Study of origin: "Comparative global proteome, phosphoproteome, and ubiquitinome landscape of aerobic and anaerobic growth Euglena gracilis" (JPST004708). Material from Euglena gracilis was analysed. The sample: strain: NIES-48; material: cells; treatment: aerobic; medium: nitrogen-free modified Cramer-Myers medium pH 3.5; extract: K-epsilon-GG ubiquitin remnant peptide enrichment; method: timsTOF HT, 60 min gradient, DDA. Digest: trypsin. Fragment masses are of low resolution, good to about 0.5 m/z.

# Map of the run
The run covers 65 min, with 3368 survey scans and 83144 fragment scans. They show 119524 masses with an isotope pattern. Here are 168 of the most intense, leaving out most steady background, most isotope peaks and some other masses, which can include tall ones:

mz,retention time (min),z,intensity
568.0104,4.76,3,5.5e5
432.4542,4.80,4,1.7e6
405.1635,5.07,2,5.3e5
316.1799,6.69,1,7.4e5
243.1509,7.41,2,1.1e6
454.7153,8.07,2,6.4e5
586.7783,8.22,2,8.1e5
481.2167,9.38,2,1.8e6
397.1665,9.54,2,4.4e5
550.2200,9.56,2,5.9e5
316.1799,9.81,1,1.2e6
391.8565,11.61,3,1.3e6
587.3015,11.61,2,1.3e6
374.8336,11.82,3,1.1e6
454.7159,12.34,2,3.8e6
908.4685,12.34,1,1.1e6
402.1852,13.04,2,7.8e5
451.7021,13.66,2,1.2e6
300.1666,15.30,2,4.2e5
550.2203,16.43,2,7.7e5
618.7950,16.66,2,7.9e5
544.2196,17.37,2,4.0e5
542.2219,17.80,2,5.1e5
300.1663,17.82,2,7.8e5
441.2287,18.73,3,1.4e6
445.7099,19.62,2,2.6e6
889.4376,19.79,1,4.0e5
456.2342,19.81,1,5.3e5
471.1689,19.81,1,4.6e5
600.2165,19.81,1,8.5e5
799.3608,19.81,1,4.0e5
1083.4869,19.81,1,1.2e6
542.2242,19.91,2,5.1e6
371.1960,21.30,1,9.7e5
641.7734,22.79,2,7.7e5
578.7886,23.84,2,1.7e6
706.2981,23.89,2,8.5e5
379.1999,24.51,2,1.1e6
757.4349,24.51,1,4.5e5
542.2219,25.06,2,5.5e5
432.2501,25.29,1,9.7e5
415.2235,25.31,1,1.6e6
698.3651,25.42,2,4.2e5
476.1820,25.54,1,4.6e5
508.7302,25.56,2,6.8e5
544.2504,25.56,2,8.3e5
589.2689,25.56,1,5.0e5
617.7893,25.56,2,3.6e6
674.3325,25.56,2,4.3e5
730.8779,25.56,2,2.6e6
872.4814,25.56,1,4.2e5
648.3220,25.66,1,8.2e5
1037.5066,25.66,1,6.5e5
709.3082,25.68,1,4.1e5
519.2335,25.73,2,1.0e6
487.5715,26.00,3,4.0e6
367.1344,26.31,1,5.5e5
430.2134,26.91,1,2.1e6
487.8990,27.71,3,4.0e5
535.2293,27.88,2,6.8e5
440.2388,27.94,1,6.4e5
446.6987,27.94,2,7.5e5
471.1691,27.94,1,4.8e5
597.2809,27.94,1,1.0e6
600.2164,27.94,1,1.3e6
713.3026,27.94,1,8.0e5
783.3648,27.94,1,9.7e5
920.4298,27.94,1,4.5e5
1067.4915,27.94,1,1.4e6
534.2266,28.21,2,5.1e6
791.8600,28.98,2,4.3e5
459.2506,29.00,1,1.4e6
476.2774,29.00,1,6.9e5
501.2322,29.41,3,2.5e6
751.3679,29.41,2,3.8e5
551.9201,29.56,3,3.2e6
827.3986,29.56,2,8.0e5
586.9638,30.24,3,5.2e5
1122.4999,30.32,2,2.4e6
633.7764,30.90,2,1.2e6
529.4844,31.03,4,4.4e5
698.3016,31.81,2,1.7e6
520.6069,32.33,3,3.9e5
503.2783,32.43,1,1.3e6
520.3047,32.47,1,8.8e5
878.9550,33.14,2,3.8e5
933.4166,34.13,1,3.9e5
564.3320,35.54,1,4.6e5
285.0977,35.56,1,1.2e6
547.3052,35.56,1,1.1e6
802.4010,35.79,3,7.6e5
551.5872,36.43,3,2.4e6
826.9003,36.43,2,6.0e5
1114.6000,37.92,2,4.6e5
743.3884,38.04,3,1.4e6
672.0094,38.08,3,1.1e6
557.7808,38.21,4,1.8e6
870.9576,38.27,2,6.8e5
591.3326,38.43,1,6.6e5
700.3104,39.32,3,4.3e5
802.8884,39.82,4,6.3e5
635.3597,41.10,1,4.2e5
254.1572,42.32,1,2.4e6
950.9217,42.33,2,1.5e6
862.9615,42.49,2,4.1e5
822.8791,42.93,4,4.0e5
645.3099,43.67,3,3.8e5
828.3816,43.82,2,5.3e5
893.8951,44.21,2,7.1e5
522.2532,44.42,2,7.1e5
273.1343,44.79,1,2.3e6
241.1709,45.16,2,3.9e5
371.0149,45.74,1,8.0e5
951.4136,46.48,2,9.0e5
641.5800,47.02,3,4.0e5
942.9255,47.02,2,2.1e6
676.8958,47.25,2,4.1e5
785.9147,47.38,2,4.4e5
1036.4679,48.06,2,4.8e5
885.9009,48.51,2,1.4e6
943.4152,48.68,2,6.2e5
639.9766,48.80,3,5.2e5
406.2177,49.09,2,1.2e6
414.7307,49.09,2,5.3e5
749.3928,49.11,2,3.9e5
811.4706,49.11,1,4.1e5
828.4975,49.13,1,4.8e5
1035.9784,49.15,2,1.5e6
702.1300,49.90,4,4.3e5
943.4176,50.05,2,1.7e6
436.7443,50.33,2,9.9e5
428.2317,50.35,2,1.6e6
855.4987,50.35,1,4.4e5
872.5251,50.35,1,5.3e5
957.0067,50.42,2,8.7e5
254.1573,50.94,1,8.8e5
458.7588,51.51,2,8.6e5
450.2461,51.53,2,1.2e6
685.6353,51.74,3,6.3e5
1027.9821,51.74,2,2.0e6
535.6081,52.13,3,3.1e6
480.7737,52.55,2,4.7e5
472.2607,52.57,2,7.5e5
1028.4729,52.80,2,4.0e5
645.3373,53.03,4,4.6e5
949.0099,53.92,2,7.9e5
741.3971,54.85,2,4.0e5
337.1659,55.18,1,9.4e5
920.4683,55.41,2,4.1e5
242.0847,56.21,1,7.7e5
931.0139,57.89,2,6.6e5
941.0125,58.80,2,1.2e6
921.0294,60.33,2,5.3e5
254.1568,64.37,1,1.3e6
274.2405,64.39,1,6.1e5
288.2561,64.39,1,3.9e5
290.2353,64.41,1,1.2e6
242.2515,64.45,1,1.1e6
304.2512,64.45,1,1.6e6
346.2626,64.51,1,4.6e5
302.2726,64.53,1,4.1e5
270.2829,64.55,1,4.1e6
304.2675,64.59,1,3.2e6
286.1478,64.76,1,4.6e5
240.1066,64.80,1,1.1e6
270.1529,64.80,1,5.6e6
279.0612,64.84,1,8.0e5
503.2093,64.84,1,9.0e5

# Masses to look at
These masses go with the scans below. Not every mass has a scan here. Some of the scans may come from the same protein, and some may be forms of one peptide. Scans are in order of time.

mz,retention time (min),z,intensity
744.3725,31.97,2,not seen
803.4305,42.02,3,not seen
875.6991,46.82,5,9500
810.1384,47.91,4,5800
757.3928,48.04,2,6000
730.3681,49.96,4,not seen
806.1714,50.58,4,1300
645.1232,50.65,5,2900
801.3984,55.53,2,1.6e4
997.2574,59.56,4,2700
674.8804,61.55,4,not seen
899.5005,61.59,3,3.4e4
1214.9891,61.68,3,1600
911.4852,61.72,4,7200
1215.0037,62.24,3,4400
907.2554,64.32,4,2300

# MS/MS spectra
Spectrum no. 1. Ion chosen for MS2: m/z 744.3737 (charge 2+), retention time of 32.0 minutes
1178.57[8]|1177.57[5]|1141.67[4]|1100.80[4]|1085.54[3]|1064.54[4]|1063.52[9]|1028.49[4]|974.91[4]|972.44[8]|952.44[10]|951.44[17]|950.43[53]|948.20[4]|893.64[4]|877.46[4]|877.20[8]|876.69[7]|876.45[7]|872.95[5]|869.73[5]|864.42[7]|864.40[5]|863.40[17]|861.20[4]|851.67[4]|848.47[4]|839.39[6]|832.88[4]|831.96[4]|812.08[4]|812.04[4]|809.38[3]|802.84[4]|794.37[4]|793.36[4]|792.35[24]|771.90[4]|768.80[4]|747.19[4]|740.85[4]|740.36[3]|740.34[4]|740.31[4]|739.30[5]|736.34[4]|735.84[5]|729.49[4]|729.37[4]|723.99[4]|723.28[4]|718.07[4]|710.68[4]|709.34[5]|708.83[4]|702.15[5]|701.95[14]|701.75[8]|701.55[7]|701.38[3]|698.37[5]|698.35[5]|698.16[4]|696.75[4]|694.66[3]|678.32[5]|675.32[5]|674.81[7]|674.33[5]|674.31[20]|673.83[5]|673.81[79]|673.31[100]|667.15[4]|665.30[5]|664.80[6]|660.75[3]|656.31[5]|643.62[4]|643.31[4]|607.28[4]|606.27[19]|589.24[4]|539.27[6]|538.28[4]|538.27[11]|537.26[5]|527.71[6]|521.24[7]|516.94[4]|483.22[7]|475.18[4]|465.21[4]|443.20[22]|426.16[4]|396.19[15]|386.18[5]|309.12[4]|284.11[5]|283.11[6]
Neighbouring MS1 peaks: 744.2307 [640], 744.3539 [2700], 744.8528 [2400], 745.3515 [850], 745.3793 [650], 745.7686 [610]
Proposed peptide: AAPANLSAWYGPNR, 99%
Source protein: Chloroplast light-harvesting complex II protein Lhcbm5 (A4QPI2, Euglena gracilis)
Fragment assignments: 386.18: y3, 443.20: y4, 606.27: y5, 792.35: y6, 863.40: y7, 950.43: y8, 1063.52: y9, 1177.57: y10, 673.31: y12^2+, 538.27: b6, 426.16: y4-NH3, 521.24: b6-NH3, 678.32: b8-H2O, 1028.49: b10-NH3, 1085.54: b11-NH3, 283.11: a4, 793.36: y6 13C, 951.44: y8 13C, 1064.54: y9 13C

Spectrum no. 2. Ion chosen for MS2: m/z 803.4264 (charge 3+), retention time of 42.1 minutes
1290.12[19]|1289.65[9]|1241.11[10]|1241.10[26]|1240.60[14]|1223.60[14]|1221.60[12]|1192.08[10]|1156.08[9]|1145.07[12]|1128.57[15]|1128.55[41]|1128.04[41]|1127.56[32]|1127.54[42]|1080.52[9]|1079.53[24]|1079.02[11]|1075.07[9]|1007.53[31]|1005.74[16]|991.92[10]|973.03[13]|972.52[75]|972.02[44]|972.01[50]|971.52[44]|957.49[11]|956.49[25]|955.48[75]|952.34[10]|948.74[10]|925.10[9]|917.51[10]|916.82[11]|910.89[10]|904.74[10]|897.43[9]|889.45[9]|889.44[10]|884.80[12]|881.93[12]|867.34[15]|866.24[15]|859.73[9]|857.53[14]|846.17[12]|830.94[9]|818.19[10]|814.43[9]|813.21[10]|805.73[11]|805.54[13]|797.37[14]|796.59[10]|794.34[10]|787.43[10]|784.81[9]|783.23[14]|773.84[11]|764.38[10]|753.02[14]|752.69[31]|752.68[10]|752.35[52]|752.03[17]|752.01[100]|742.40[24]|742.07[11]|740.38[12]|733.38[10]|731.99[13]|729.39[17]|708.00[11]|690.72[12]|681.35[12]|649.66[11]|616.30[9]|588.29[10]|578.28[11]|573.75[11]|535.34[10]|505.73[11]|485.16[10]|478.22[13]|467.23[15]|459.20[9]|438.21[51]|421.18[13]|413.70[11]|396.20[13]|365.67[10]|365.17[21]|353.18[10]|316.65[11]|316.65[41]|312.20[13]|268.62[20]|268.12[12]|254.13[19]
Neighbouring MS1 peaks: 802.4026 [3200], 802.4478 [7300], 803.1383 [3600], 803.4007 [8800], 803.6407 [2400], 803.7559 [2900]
Proposed peptide: none found

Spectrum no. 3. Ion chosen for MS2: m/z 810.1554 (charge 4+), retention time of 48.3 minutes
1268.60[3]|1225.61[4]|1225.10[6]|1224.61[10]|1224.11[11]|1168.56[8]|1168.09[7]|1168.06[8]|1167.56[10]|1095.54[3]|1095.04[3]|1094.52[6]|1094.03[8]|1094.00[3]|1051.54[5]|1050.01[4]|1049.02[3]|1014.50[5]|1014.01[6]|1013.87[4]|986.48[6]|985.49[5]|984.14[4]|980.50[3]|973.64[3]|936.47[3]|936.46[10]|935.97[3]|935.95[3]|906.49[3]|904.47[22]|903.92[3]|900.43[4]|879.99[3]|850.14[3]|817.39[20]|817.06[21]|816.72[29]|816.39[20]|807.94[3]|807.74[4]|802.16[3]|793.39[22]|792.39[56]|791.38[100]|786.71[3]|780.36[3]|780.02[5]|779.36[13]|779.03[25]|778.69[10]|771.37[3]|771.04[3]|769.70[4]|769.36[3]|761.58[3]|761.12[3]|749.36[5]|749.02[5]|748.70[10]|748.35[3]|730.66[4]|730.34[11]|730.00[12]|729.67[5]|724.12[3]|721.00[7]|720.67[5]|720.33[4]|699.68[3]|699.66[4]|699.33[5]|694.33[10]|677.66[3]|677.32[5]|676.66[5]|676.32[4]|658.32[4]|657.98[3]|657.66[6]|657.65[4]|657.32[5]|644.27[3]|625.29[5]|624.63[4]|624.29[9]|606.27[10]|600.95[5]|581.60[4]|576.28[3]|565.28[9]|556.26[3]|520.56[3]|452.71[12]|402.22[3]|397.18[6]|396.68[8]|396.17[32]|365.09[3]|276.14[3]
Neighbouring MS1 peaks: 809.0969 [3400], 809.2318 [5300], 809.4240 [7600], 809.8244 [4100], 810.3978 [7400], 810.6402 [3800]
Proposed peptide: YREAELIHGRWAM[Oxidation]LGAVGC[Carbamidomethyl]FLPEYLNR, 98%
Source protein: Chloroplast light-harvesting complex II protein Lhcbm5 (A4QPI2, Euglena gracilis)
Fragment assignments: 402.22: y3, 565.28: y4, 694.33: y5, 791.38: y6, 396.17: y6^2+, 904.47: y7, 452.71: y7^2+, 606.27: y9^2+, 1268.60: y10, 748.70: y13^2+, 936.46: b16^2+, 730.00: b19^3+, 1167.56: b20^2+, 779.03: b20^3+, 1224.11: b21^2+, 816.72: b21^3+, 792.39: y6 13C

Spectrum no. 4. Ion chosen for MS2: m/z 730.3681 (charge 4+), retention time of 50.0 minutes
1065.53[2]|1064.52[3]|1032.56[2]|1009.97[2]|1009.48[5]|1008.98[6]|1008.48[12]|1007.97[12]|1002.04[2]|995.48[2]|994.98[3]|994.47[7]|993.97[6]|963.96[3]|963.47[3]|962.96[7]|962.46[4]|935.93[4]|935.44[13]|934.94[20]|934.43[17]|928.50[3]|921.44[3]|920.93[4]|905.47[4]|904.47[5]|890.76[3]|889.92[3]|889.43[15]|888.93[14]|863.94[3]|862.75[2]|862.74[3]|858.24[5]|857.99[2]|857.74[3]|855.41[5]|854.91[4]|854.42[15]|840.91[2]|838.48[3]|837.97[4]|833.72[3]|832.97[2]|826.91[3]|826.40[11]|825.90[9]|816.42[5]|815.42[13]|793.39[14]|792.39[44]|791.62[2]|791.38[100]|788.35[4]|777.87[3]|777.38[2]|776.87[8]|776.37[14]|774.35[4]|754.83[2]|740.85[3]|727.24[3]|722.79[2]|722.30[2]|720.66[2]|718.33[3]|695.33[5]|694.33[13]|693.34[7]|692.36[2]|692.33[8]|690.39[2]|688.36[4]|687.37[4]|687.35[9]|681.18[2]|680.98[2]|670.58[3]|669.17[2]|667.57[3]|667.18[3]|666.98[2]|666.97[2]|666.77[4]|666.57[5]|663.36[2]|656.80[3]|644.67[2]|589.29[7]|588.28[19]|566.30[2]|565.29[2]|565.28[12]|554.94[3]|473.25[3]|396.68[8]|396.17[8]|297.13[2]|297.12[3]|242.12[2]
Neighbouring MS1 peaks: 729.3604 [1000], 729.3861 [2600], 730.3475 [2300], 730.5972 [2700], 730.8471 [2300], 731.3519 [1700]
Compared with scan 3, this peptide measures about 319.15 Da lighter. Recurring here: scan 3's y4, y5, y6 and y7. Shifted by that mass, divided by the ion's charge: scan 3's b20^2+ to 1007.97 (b18^2+ here).
Proposed peptide: EAELIHGRWAM[Oxidation]LGAVGC[Carbamidomethyl]FLPEYLNR, 98%
Source protein: Chloroplast light-harvesting complex II protein Lhcbm5 (A4QPI2, Euglena gracilis)
Fragment assignments: 565.28: y4, 694.33: y5, 791.38: y6, 904.47: y7, 776.37: b14^2+, 825.90: b15^2+, 854.42: b16^2+, 934.94: b17^2+, 1007.97: b18^2+, 889.43: b8-NH3, 695.33: y5 13C

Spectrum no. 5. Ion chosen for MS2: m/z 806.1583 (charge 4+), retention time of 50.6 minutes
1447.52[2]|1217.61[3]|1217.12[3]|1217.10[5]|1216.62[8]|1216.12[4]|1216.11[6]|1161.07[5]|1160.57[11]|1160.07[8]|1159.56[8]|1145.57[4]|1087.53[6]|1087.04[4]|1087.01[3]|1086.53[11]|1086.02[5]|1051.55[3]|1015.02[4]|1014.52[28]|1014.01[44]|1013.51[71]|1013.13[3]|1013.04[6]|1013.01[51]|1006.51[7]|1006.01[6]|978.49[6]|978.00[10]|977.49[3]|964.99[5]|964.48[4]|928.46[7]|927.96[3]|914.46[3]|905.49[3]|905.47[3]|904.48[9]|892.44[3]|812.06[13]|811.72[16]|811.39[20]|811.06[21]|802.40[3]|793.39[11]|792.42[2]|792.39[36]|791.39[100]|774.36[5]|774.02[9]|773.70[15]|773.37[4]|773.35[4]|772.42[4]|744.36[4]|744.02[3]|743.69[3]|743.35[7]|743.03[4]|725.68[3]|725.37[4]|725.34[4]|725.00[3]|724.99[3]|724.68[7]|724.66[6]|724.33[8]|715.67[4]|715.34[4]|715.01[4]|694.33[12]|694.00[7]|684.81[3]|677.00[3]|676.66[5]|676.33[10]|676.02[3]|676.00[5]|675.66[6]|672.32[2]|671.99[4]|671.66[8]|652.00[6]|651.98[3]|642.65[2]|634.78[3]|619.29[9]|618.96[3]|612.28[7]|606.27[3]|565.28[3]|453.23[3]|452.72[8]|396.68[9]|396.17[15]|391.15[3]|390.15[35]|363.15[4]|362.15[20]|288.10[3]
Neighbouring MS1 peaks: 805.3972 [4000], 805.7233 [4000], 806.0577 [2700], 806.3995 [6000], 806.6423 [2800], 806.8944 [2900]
Compared with scan 3, this peptide measures about 15.99 Da lighter. Shared peaks include scan 3's y4, y5, y6, y6^2+ and y7. Moved by the same mass, divided by the ion's charge: that scan's b20^2+ to 1159.56, b20^3+ to 773.70, b21^2+ to 1216.11, b21^3+ to 811.06.
Proposed peptide: YREAELIHGRWAMLGAVGC[Carbamidomethyl]FLPEYLNR, 90%
Source protein: Chloroplast light-harvesting complex II protein Lhcbm5 (A4QPI2, Euglena gracilis)
Fragment assignments: 565.28: y4, 694.33: y5, 791.39: y6, 396.17: y6^2+, 904.48: y7, 619.29: b16^3+, 978.00: b17^2+, 1086.53: b19^2+, 1159.56: b20^2+, 773.70: b20^3+, 1216.11: b21^2+, 811.06: b21^3+, 676.33: y5-H2O, 792.39: y6 13C, 905.47: y7 13C

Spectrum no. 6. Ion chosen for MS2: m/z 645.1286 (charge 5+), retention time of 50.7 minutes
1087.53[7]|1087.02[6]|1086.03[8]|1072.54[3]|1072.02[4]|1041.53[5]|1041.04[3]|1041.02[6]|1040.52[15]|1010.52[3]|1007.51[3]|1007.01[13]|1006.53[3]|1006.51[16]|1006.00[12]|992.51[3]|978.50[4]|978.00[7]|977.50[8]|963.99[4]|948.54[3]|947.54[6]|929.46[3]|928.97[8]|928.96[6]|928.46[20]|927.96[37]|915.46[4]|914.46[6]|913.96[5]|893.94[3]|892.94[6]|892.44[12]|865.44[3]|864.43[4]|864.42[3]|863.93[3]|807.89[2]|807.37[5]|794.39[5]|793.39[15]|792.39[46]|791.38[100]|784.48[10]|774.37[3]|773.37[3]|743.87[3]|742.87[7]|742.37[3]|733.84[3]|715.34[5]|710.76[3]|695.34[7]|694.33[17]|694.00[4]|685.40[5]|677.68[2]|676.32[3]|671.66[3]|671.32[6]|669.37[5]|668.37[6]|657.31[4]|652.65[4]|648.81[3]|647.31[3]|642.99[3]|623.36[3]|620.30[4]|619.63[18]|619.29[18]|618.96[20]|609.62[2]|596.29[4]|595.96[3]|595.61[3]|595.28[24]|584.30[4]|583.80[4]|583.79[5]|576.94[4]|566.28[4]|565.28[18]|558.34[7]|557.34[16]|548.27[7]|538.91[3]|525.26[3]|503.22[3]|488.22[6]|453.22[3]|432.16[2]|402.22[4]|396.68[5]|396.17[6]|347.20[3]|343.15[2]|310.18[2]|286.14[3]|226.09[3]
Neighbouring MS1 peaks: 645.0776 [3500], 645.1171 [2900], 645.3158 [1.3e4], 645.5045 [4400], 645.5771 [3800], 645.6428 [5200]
Same neutral mass as scan 5, in a different charge state and at about the same time. Shared peaks include that scan's b16^3+, y4, y5 and y6.
Proposed peptide: YREAELIHGRWAMLGAVGC[Carbamidomethyl]FLPEYLNR, 99%
Source protein: Chloroplast light-harvesting complex II protein Lhcbm5 (A4QPI2, Euglena gracilis)
Fragment assignments: 402.22: y3, 565.28: y4, 694.33: y5, 791.38: y6, 892.44: b15^2+, 595.28: b15^3+, 927.96: b16^2+, 618.96: b16^3+, 1006.51: b18^2+, 566.28: y4 13C, 695.34: y5 13C, 792.39: y6 13C

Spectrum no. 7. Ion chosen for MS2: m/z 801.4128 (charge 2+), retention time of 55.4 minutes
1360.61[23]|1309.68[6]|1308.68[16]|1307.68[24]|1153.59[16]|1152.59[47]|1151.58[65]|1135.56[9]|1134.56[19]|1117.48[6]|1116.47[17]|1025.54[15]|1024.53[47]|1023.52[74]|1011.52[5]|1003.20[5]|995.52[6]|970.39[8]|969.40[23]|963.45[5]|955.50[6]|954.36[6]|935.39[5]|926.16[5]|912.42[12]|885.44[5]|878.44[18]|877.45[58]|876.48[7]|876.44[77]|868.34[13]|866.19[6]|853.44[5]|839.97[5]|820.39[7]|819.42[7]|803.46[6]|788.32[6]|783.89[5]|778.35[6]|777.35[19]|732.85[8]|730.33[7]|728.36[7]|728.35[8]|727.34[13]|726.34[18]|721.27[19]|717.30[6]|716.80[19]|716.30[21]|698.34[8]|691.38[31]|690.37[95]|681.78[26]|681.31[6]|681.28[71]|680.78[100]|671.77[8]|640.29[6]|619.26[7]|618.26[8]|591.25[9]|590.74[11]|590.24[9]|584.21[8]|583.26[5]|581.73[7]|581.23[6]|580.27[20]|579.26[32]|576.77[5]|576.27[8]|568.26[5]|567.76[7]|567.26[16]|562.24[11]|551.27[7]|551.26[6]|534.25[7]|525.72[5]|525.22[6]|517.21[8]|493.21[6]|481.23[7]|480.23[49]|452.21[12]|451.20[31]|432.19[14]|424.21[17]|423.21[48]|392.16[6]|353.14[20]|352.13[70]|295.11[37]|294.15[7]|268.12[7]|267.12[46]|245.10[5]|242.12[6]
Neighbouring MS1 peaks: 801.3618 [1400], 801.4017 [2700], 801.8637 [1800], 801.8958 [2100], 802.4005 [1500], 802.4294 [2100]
Proposed peptide: FFGVQFGEPIWFK, 99%
Source protein: Chloroplast light-harvesting complex II protein Lhcbm5 (A4QPI2, Euglena gracilis)
Fragment assignments: 294.15: y2, 480.23: y3, 690.37: y5, 819.42: y6, 876.44: y7, 1023.52: y8, 1151.58: y9, 1307.68: y11, 295.11: b2, 352.13: b3, 451.20: b4, 579.26: b5, 726.34: b6, 912.42: b8, 1134.56: y9-NH3, 567.26: y9-H2O^2+, 562.24: b5-NH3, 267.12: a2, 423.21: a4, 551.27: a5, 698.34: a6, 576.27: y4-NH3 or y9^2+, 353.14: b3 13C, 452.21: b4 13C, 481.23: y3 13C, 691.38: y5 13C, 1024.53: y8 13C, 1135.56: y9-NH3 13C, 1152.59: y9 13C

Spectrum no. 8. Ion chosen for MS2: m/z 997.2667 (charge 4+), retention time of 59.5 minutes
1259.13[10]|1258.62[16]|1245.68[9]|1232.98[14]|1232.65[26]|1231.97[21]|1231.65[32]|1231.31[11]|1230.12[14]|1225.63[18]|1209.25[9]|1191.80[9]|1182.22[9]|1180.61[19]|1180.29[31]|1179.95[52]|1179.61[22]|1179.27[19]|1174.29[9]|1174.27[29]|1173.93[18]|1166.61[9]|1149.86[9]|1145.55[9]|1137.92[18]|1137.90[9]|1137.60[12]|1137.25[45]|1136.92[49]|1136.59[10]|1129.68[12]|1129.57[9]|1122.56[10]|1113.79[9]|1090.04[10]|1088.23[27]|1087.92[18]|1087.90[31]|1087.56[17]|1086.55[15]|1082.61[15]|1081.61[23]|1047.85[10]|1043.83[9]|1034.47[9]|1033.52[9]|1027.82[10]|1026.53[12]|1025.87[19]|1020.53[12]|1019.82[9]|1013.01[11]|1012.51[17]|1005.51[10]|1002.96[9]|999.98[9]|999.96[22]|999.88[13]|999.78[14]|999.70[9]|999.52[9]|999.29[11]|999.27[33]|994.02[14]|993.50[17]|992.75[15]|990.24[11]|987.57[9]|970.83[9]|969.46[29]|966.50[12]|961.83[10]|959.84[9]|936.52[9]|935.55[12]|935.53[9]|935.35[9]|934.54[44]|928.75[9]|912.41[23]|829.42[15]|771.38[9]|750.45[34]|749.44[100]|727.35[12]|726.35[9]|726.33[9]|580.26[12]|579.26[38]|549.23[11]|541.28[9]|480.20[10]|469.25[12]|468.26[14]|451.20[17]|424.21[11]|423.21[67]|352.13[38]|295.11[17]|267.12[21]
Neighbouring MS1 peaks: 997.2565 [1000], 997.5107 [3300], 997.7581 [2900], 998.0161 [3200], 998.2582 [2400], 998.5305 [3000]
Relative to scan 7, this peptide measures about 2384.23 Da heavier. The peaks in common include that scan's b2, b3, b4, b5, b6 and b8.
Proposed peptide: FFGVQFGEPIWFKAGAQIFSAEGLNYFGQPALIHAK, 99%
Source protein: Chloroplast light-harvesting complex II protein Lhcbm5 (A4QPI2, Euglena gracilis)
Fragment assignments: 468.26: y4, 749.44: y7, 934.54: y9, 1081.61: y10, 1166.61: y22^2+, 1087.90: y30^3+, 1136.92: y31^3+, 1231.65: y34^3+, 295.11: b2, 352.13: b3, 451.20: b4, 579.26: b5, 726.33: b6, 912.41: b8, 1122.56: b10, 1012.51: b18^2+, 267.12: a2, 423.21: a4, 580.26: b5 13C, 750.45: y7 13C, 935.35: y9 13C, 1082.61: y10 13C

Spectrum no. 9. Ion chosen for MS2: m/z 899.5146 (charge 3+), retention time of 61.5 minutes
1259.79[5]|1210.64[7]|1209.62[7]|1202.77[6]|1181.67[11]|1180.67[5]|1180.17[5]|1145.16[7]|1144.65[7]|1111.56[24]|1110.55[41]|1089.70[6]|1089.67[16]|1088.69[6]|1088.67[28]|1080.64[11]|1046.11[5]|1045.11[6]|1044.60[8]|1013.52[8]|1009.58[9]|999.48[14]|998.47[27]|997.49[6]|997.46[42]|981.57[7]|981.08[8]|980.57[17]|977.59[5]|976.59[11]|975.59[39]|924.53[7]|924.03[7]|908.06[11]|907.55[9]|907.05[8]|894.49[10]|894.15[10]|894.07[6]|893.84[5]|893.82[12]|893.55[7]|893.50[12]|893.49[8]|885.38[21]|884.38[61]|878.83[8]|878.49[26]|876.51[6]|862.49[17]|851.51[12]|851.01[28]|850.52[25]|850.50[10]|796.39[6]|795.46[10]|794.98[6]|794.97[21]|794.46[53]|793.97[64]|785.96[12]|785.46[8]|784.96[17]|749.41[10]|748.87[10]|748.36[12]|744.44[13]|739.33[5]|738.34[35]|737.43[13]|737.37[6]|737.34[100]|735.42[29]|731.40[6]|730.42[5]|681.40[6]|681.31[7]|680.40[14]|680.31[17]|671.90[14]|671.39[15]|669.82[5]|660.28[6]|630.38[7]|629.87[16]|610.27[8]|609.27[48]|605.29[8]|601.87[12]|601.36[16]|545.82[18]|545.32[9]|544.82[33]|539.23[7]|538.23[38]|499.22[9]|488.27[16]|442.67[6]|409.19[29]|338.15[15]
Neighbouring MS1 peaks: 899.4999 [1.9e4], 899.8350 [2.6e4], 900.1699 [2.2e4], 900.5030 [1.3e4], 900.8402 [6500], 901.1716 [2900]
Proposed peptide: LVHAQSILLILGTQVLLM[Oxidation]GAAEAYR, 99%
Source protein: Chloroplast light-harvesting complex II protein Lhcbm5 (A4QPI2, Euglena gracilis)
Fragment assignments: 338.15: y2, 409.19: y3, 538.23: y4, 609.27: y5, 680.31: y6, 737.34: y7, 884.38: y8, 442.67: y8^2+, 997.46: y9, 499.22: y9^2+, 1110.55: y10, 1209.62: y11, 605.29: y11^2+, 748.36: y14^2+, 862.49: b8, 975.59: b9, 488.27: b9^2+, 1088.67: b10, 544.82: b10^2+, 601.36: b11^2+, 629.87: b12^2+, 744.44: b14^2+, 793.97: b15^2+, 851.01: b16^2+, 907.55: b17^2+, 980.57: b18^2+, 1009.58: b19^2+, 1044.60: b20^2+, 1144.65: b22^2+, 1180.17: b23^2+, 731.40: b7-H2O, 671.39: b13-H2O^2+, 735.42: b14-H2O^2+, 784.96: b15-H2O^2+, 893.50: parent-H2O^3+, 539.23: y4 13C, 610.27: y5 13C, 885.38: y8 13C, 976.59: b9 13C, 1111.56: y10 13C

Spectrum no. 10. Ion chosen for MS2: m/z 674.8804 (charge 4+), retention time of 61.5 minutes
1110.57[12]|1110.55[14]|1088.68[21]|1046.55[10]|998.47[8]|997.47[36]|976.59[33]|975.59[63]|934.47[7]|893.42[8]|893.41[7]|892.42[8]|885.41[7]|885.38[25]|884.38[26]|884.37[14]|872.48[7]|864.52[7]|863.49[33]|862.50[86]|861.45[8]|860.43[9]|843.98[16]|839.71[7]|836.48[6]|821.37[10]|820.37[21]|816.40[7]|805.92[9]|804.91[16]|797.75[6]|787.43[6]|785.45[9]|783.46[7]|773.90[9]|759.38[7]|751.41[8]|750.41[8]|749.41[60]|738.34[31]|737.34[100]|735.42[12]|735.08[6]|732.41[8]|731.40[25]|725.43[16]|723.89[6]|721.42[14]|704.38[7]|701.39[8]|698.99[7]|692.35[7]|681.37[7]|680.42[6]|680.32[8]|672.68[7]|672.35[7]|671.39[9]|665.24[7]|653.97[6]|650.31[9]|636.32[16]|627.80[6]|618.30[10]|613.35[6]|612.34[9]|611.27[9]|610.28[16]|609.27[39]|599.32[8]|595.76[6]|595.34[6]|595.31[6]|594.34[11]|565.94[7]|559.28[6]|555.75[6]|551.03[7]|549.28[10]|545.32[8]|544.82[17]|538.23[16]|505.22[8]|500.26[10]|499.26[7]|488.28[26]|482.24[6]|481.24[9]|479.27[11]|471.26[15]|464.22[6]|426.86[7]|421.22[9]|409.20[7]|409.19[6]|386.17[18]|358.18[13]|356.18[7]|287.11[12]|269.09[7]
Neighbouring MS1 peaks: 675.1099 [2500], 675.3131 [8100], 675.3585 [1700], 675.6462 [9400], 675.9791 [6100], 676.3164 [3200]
Same neutral mass as scan 9, in a different charge state and at about the same time. Shared peaks include scan 9's y3, y4, y5, y6, y7, y8, y9 and y10.
Proposed peptide: LVHAQSILLILGTQVLLM[Oxidation]GAAEAYR, 99%
Source protein: Chloroplast light-harvesting complex II protein Lhcbm5 (A4QPI2, Euglena gracilis)
Fragment assignments: 409.20: y3, 538.23: y4, 609.27: y5, 680.32: y6, 737.34: y7, 884.38: y8, 997.47: y9, 1110.55: y10, 804.91: y15^2+, 421.22: b4, 549.28: b5, 636.32: b6, 749.41: b7, 862.50: b8, 975.59: b9, 488.28: b9^2+, 1088.68: b10, 544.82: b10^2+, 618.30: b6-H2O, 731.40: b7-H2O, 671.39: b13-H2O^2+, 735.42: b14-H2O^2+, 721.42: a7, 610.28: y5 13C, 738.34: y7 13C, 750.41: b7 13C, 863.49: b8 13C, 976.59: b9 13C, 998.47: y9 13C

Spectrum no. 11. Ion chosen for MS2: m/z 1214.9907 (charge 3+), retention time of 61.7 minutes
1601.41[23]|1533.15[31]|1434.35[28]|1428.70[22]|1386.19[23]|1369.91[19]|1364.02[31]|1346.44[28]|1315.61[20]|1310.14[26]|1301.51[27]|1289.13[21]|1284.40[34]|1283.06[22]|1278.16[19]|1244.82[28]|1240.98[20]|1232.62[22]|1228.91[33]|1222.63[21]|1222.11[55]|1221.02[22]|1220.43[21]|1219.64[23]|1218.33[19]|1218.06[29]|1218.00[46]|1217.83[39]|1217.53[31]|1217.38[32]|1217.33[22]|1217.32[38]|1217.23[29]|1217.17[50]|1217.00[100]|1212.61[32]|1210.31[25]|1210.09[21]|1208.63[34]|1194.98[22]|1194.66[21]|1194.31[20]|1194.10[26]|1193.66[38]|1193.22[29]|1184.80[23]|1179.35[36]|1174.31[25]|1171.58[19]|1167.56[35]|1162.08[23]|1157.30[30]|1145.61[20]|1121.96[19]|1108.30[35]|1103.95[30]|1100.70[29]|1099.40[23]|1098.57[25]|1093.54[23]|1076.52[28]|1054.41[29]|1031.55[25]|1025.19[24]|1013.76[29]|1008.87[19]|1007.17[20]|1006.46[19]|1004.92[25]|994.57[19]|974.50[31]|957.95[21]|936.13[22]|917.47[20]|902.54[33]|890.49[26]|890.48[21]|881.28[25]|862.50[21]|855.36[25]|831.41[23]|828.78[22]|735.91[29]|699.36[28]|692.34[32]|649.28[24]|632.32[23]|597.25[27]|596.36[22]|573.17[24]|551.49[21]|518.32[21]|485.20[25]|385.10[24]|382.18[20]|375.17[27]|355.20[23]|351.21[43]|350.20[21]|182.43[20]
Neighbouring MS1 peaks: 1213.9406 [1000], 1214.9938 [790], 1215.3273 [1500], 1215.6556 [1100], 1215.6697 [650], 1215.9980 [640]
Proposed peptide: no reliable match

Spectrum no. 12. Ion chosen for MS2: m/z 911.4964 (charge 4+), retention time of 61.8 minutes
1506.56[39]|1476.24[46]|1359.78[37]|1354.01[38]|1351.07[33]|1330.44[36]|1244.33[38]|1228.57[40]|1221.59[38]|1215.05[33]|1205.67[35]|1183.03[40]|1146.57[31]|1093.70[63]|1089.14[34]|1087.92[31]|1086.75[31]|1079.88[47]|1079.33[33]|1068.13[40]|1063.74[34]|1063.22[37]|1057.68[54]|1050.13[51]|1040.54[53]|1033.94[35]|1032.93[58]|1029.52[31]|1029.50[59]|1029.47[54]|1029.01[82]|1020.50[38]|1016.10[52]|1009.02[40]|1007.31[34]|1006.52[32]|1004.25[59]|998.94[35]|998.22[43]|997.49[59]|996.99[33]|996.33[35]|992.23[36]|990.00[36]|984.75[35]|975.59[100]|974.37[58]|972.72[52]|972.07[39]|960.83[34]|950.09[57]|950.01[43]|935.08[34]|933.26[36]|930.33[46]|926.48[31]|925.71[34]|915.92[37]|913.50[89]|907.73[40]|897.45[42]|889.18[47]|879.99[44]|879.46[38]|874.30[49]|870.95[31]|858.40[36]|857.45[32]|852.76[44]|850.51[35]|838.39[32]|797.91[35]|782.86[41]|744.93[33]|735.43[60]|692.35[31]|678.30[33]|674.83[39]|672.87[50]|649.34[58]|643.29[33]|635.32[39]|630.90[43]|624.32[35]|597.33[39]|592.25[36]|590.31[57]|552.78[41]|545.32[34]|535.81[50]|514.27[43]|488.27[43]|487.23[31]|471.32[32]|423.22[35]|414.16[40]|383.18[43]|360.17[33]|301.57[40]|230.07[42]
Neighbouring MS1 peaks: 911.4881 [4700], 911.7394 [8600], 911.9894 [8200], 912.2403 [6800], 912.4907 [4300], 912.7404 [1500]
Proposed peptide: LVHAQSILLILGTQVLLM[Oxidation]GAAEAYRTGN[Deamidated]GLGNFGK, 25%
Source protein: Chloroplast light-harvesting complex II protein Lhcbm5 (A4QPI2, Euglena gracilis), if the peptide is right
Fragment assignments: 635.32: y6, 692.35: y7, 915.92: y18^2+, 972.72: y19^2+, 1029.01: y20^2+, 1221.59: y24^2+, 975.59: b9, 1359.78: b13, 1009.02: b19^2+, 1476.24: b28^2+

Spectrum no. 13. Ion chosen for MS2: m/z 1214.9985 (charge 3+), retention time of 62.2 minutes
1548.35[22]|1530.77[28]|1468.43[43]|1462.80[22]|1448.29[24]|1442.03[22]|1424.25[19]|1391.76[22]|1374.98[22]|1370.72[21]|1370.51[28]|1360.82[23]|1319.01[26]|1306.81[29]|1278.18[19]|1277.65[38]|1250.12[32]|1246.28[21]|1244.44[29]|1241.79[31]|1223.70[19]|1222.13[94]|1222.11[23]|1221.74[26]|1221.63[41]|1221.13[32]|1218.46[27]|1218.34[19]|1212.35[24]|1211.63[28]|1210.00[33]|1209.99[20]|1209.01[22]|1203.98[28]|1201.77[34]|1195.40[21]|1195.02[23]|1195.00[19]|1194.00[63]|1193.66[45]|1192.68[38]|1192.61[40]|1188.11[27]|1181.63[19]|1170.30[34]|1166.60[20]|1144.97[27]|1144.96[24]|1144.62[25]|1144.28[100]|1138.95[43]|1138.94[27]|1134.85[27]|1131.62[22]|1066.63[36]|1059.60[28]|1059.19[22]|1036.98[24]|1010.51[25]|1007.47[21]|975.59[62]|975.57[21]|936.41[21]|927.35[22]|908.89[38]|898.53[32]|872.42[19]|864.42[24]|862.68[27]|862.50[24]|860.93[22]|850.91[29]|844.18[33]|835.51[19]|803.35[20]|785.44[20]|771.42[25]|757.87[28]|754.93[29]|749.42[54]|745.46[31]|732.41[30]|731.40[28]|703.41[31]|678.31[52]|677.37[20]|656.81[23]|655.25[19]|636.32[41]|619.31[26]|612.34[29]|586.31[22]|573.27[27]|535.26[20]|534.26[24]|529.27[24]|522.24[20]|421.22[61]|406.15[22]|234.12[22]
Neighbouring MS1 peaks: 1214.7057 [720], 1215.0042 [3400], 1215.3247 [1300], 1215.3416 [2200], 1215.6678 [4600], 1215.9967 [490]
Against scan 9, this peptide measures about 946.45 Da heavier. Recurring here: that scan's b8 and b9. Moved by the same mass, divided by the ion's charge: that scan's y14^2+ to 1221.63 (y24^2+ here).
Proposed peptide: LVHAQSILLILGTQVLLM[Oxidation]GAAEAYRTGN[Deamidated]GLGNFGK, 60% or LVHAQSILLILGTQVLLM[Oxidation]GAAEAYRTGNGLGNFGK at M+1, 30%
Deamidation and a 13C precursor both add about 1 Da.
Source protein: Chloroplast light-harvesting complex II protein Lhcbm5 (A4QPI2, Euglena gracilis)
Fragment assignments (best match): 522.24: y5, 864.42: y9, 678.31: y13^2+, 1221.63: y24^2+, 1278.18: y25^2+, 1144.28: y33^3+, 421.22: b4, 636.32: b6, 749.42: b7, 862.50: b8, 975.59: b9, 1201.77: b11, 619.31: b6-NH3, 731.40: b7-H2O, 732.41: b7-NH3, 1241.79: b12-NH3, 1209.01: parent-H2O^3+

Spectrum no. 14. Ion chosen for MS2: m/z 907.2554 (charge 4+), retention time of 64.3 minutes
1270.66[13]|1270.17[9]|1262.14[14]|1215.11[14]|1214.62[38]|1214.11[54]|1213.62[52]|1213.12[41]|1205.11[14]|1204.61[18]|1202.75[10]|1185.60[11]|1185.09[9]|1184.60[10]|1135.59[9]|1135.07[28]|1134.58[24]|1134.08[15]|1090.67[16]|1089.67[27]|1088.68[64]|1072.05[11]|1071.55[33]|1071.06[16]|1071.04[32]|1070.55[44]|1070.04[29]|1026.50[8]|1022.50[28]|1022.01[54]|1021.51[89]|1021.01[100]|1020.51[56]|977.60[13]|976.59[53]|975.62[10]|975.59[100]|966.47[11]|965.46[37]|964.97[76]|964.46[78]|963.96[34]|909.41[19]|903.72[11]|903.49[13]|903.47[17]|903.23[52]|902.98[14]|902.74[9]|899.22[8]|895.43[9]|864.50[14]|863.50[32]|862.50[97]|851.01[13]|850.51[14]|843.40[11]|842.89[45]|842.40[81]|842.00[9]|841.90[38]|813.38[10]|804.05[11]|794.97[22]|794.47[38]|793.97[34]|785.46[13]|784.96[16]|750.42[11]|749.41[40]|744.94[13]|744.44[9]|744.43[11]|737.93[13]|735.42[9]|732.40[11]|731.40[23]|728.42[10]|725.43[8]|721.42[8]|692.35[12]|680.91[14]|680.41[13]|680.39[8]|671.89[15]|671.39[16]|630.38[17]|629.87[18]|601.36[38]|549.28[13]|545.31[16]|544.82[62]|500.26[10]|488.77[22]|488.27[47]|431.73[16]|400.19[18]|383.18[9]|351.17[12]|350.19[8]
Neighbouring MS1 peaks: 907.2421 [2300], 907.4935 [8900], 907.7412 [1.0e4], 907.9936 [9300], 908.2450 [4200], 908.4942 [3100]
Compared with scan 9, this peptide measures about 929.47 Da heavier. Shared peaks include scan 9's b9, b9^2+, b10, b10^2+, b11^2+, b12^2+, b14^2+ and b15^2+. Moved by the same mass, divided by the ion's charge: that scan's y9^2+ to 963.96 (y19^2+ here), y14^2+ to 1213.12 (y24^2+ here).
Proposed peptide: LVHAQSILLILGTQVLLMGAAEAYRTGNGLGNFGK, 99%
Source protein: Chloroplast light-harvesting complex II protein Lhcbm5 (A4QPI2, Euglena gracilis)
Fragment assignments: 351.17: y3, 692.35: y7, 964.46: y10, 842.40: y17^2+, 963.96: y19^2+, 1021.01: y20^2+, 1070.55: y21^2+, 1134.58: y22^2+, 1184.60: y23^2+, 1213.12: y24^2+, 350.19: b3, 549.28: b5, 749.41: b7, 862.50: b8, 431.73: b8^2+, 975.59: b9, 488.27: b9^2+, 1088.68: b10, 544.82: b10^2+, 601.36: b11^2+, 629.87: b12^2+, 680.41: b13^2+, 744.43: b14^2+, 793.97: b15^2+, 850.51: b16^2+, 731.40: b7-H2O, 721.42: a7, 750.42: b7 13C, 1089.67: b10 13C

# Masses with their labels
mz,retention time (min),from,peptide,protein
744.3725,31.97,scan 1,AAPANLSAWYGPNR,Chloroplast light-harvesting complex II protein Lhcbm5 (A4QPI2)
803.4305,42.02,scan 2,not assigned,-
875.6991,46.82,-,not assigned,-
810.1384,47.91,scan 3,YREAELIHGRWAM[Oxidation]LGAVGC[Carbamidomethyl]FLPEYLNR,Chloroplast light-harvesting complex II protein Lhcbm5 (A4QPI2)
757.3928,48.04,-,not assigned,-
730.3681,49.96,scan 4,EAELIHGRWAM[Oxidation]LGAVGC[Carbamidomethyl]FLPEYLNR,Chloroplast light-harvesting complex II protein Lhcbm5 (A4QPI2)
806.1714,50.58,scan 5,YREAELIHGRWAMLGAVGC[Carbamidomethyl]FLPEYLNR,Chloroplast light-harvesting complex II protein Lhcbm5 (A4QPI2)
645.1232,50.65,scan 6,YREAELIHGRWAMLGAVGC[Carbamidomethyl]FLPEYLNR,Chloroplast light-harvesting complex II protein Lhcbm5 (A4QPI2)
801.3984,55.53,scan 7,FFGVQFGEPIWFK,Chloroplast light-harvesting complex II protein Lhcbm5 (A4QPI2)
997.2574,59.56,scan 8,FFGVQFGEPIWFKAGAQIFSAEGLNYFGQPALIHAK,Chloroplast light-harvesting complex II protein Lhcbm5 (A4QPI2)
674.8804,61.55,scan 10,LVHAQSILLILGTQVLLM[Oxidation]GAAEAYR,Chloroplast light-harvesting complex II protein Lhcbm5 (A4QPI2)
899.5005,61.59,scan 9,LVHAQSILLILGTQVLLM[Oxidation]GAAEAYR,Chloroplast light-harvesting complex II protein Lhcbm5 (A4QPI2)
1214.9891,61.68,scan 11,not assigned,-
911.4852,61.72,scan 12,LVHAQSILLILGTQVLLM[Oxidation]GAAEAYRTGN[Deamidated]GLGNFGK (only a guess),"Chloroplast light-harvesting complex II protein Lhcbm5 (A4QPI2), if the peptide is right"
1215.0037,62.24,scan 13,LVHAQSILLILGTQVLLM[Oxidation]GAAEAYRTGN[Deamidated]GLGNFGK (uncertain),Chloroplast light-harvesting complex II protein Lhcbm5 (A4QPI2)
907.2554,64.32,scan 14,LVHAQSILLILGTQVLLMGAAEAYRTGNGLGNFGK,Chloroplast light-harvesting complex II protein Lhcbm5 (A4QPI2)

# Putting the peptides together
- Scans 1, 3, 4, 5, 6, 7, 8, 9, 10, 13 and 14: 7 peptides of Chloroplast light-harvesting complex II protein Lhcbm5 (A4QPI2, Euglena gracilis). These scans cover residues 30-92, 329-363 and 460-473 of its 695 residues. Scan 12 may belong here too.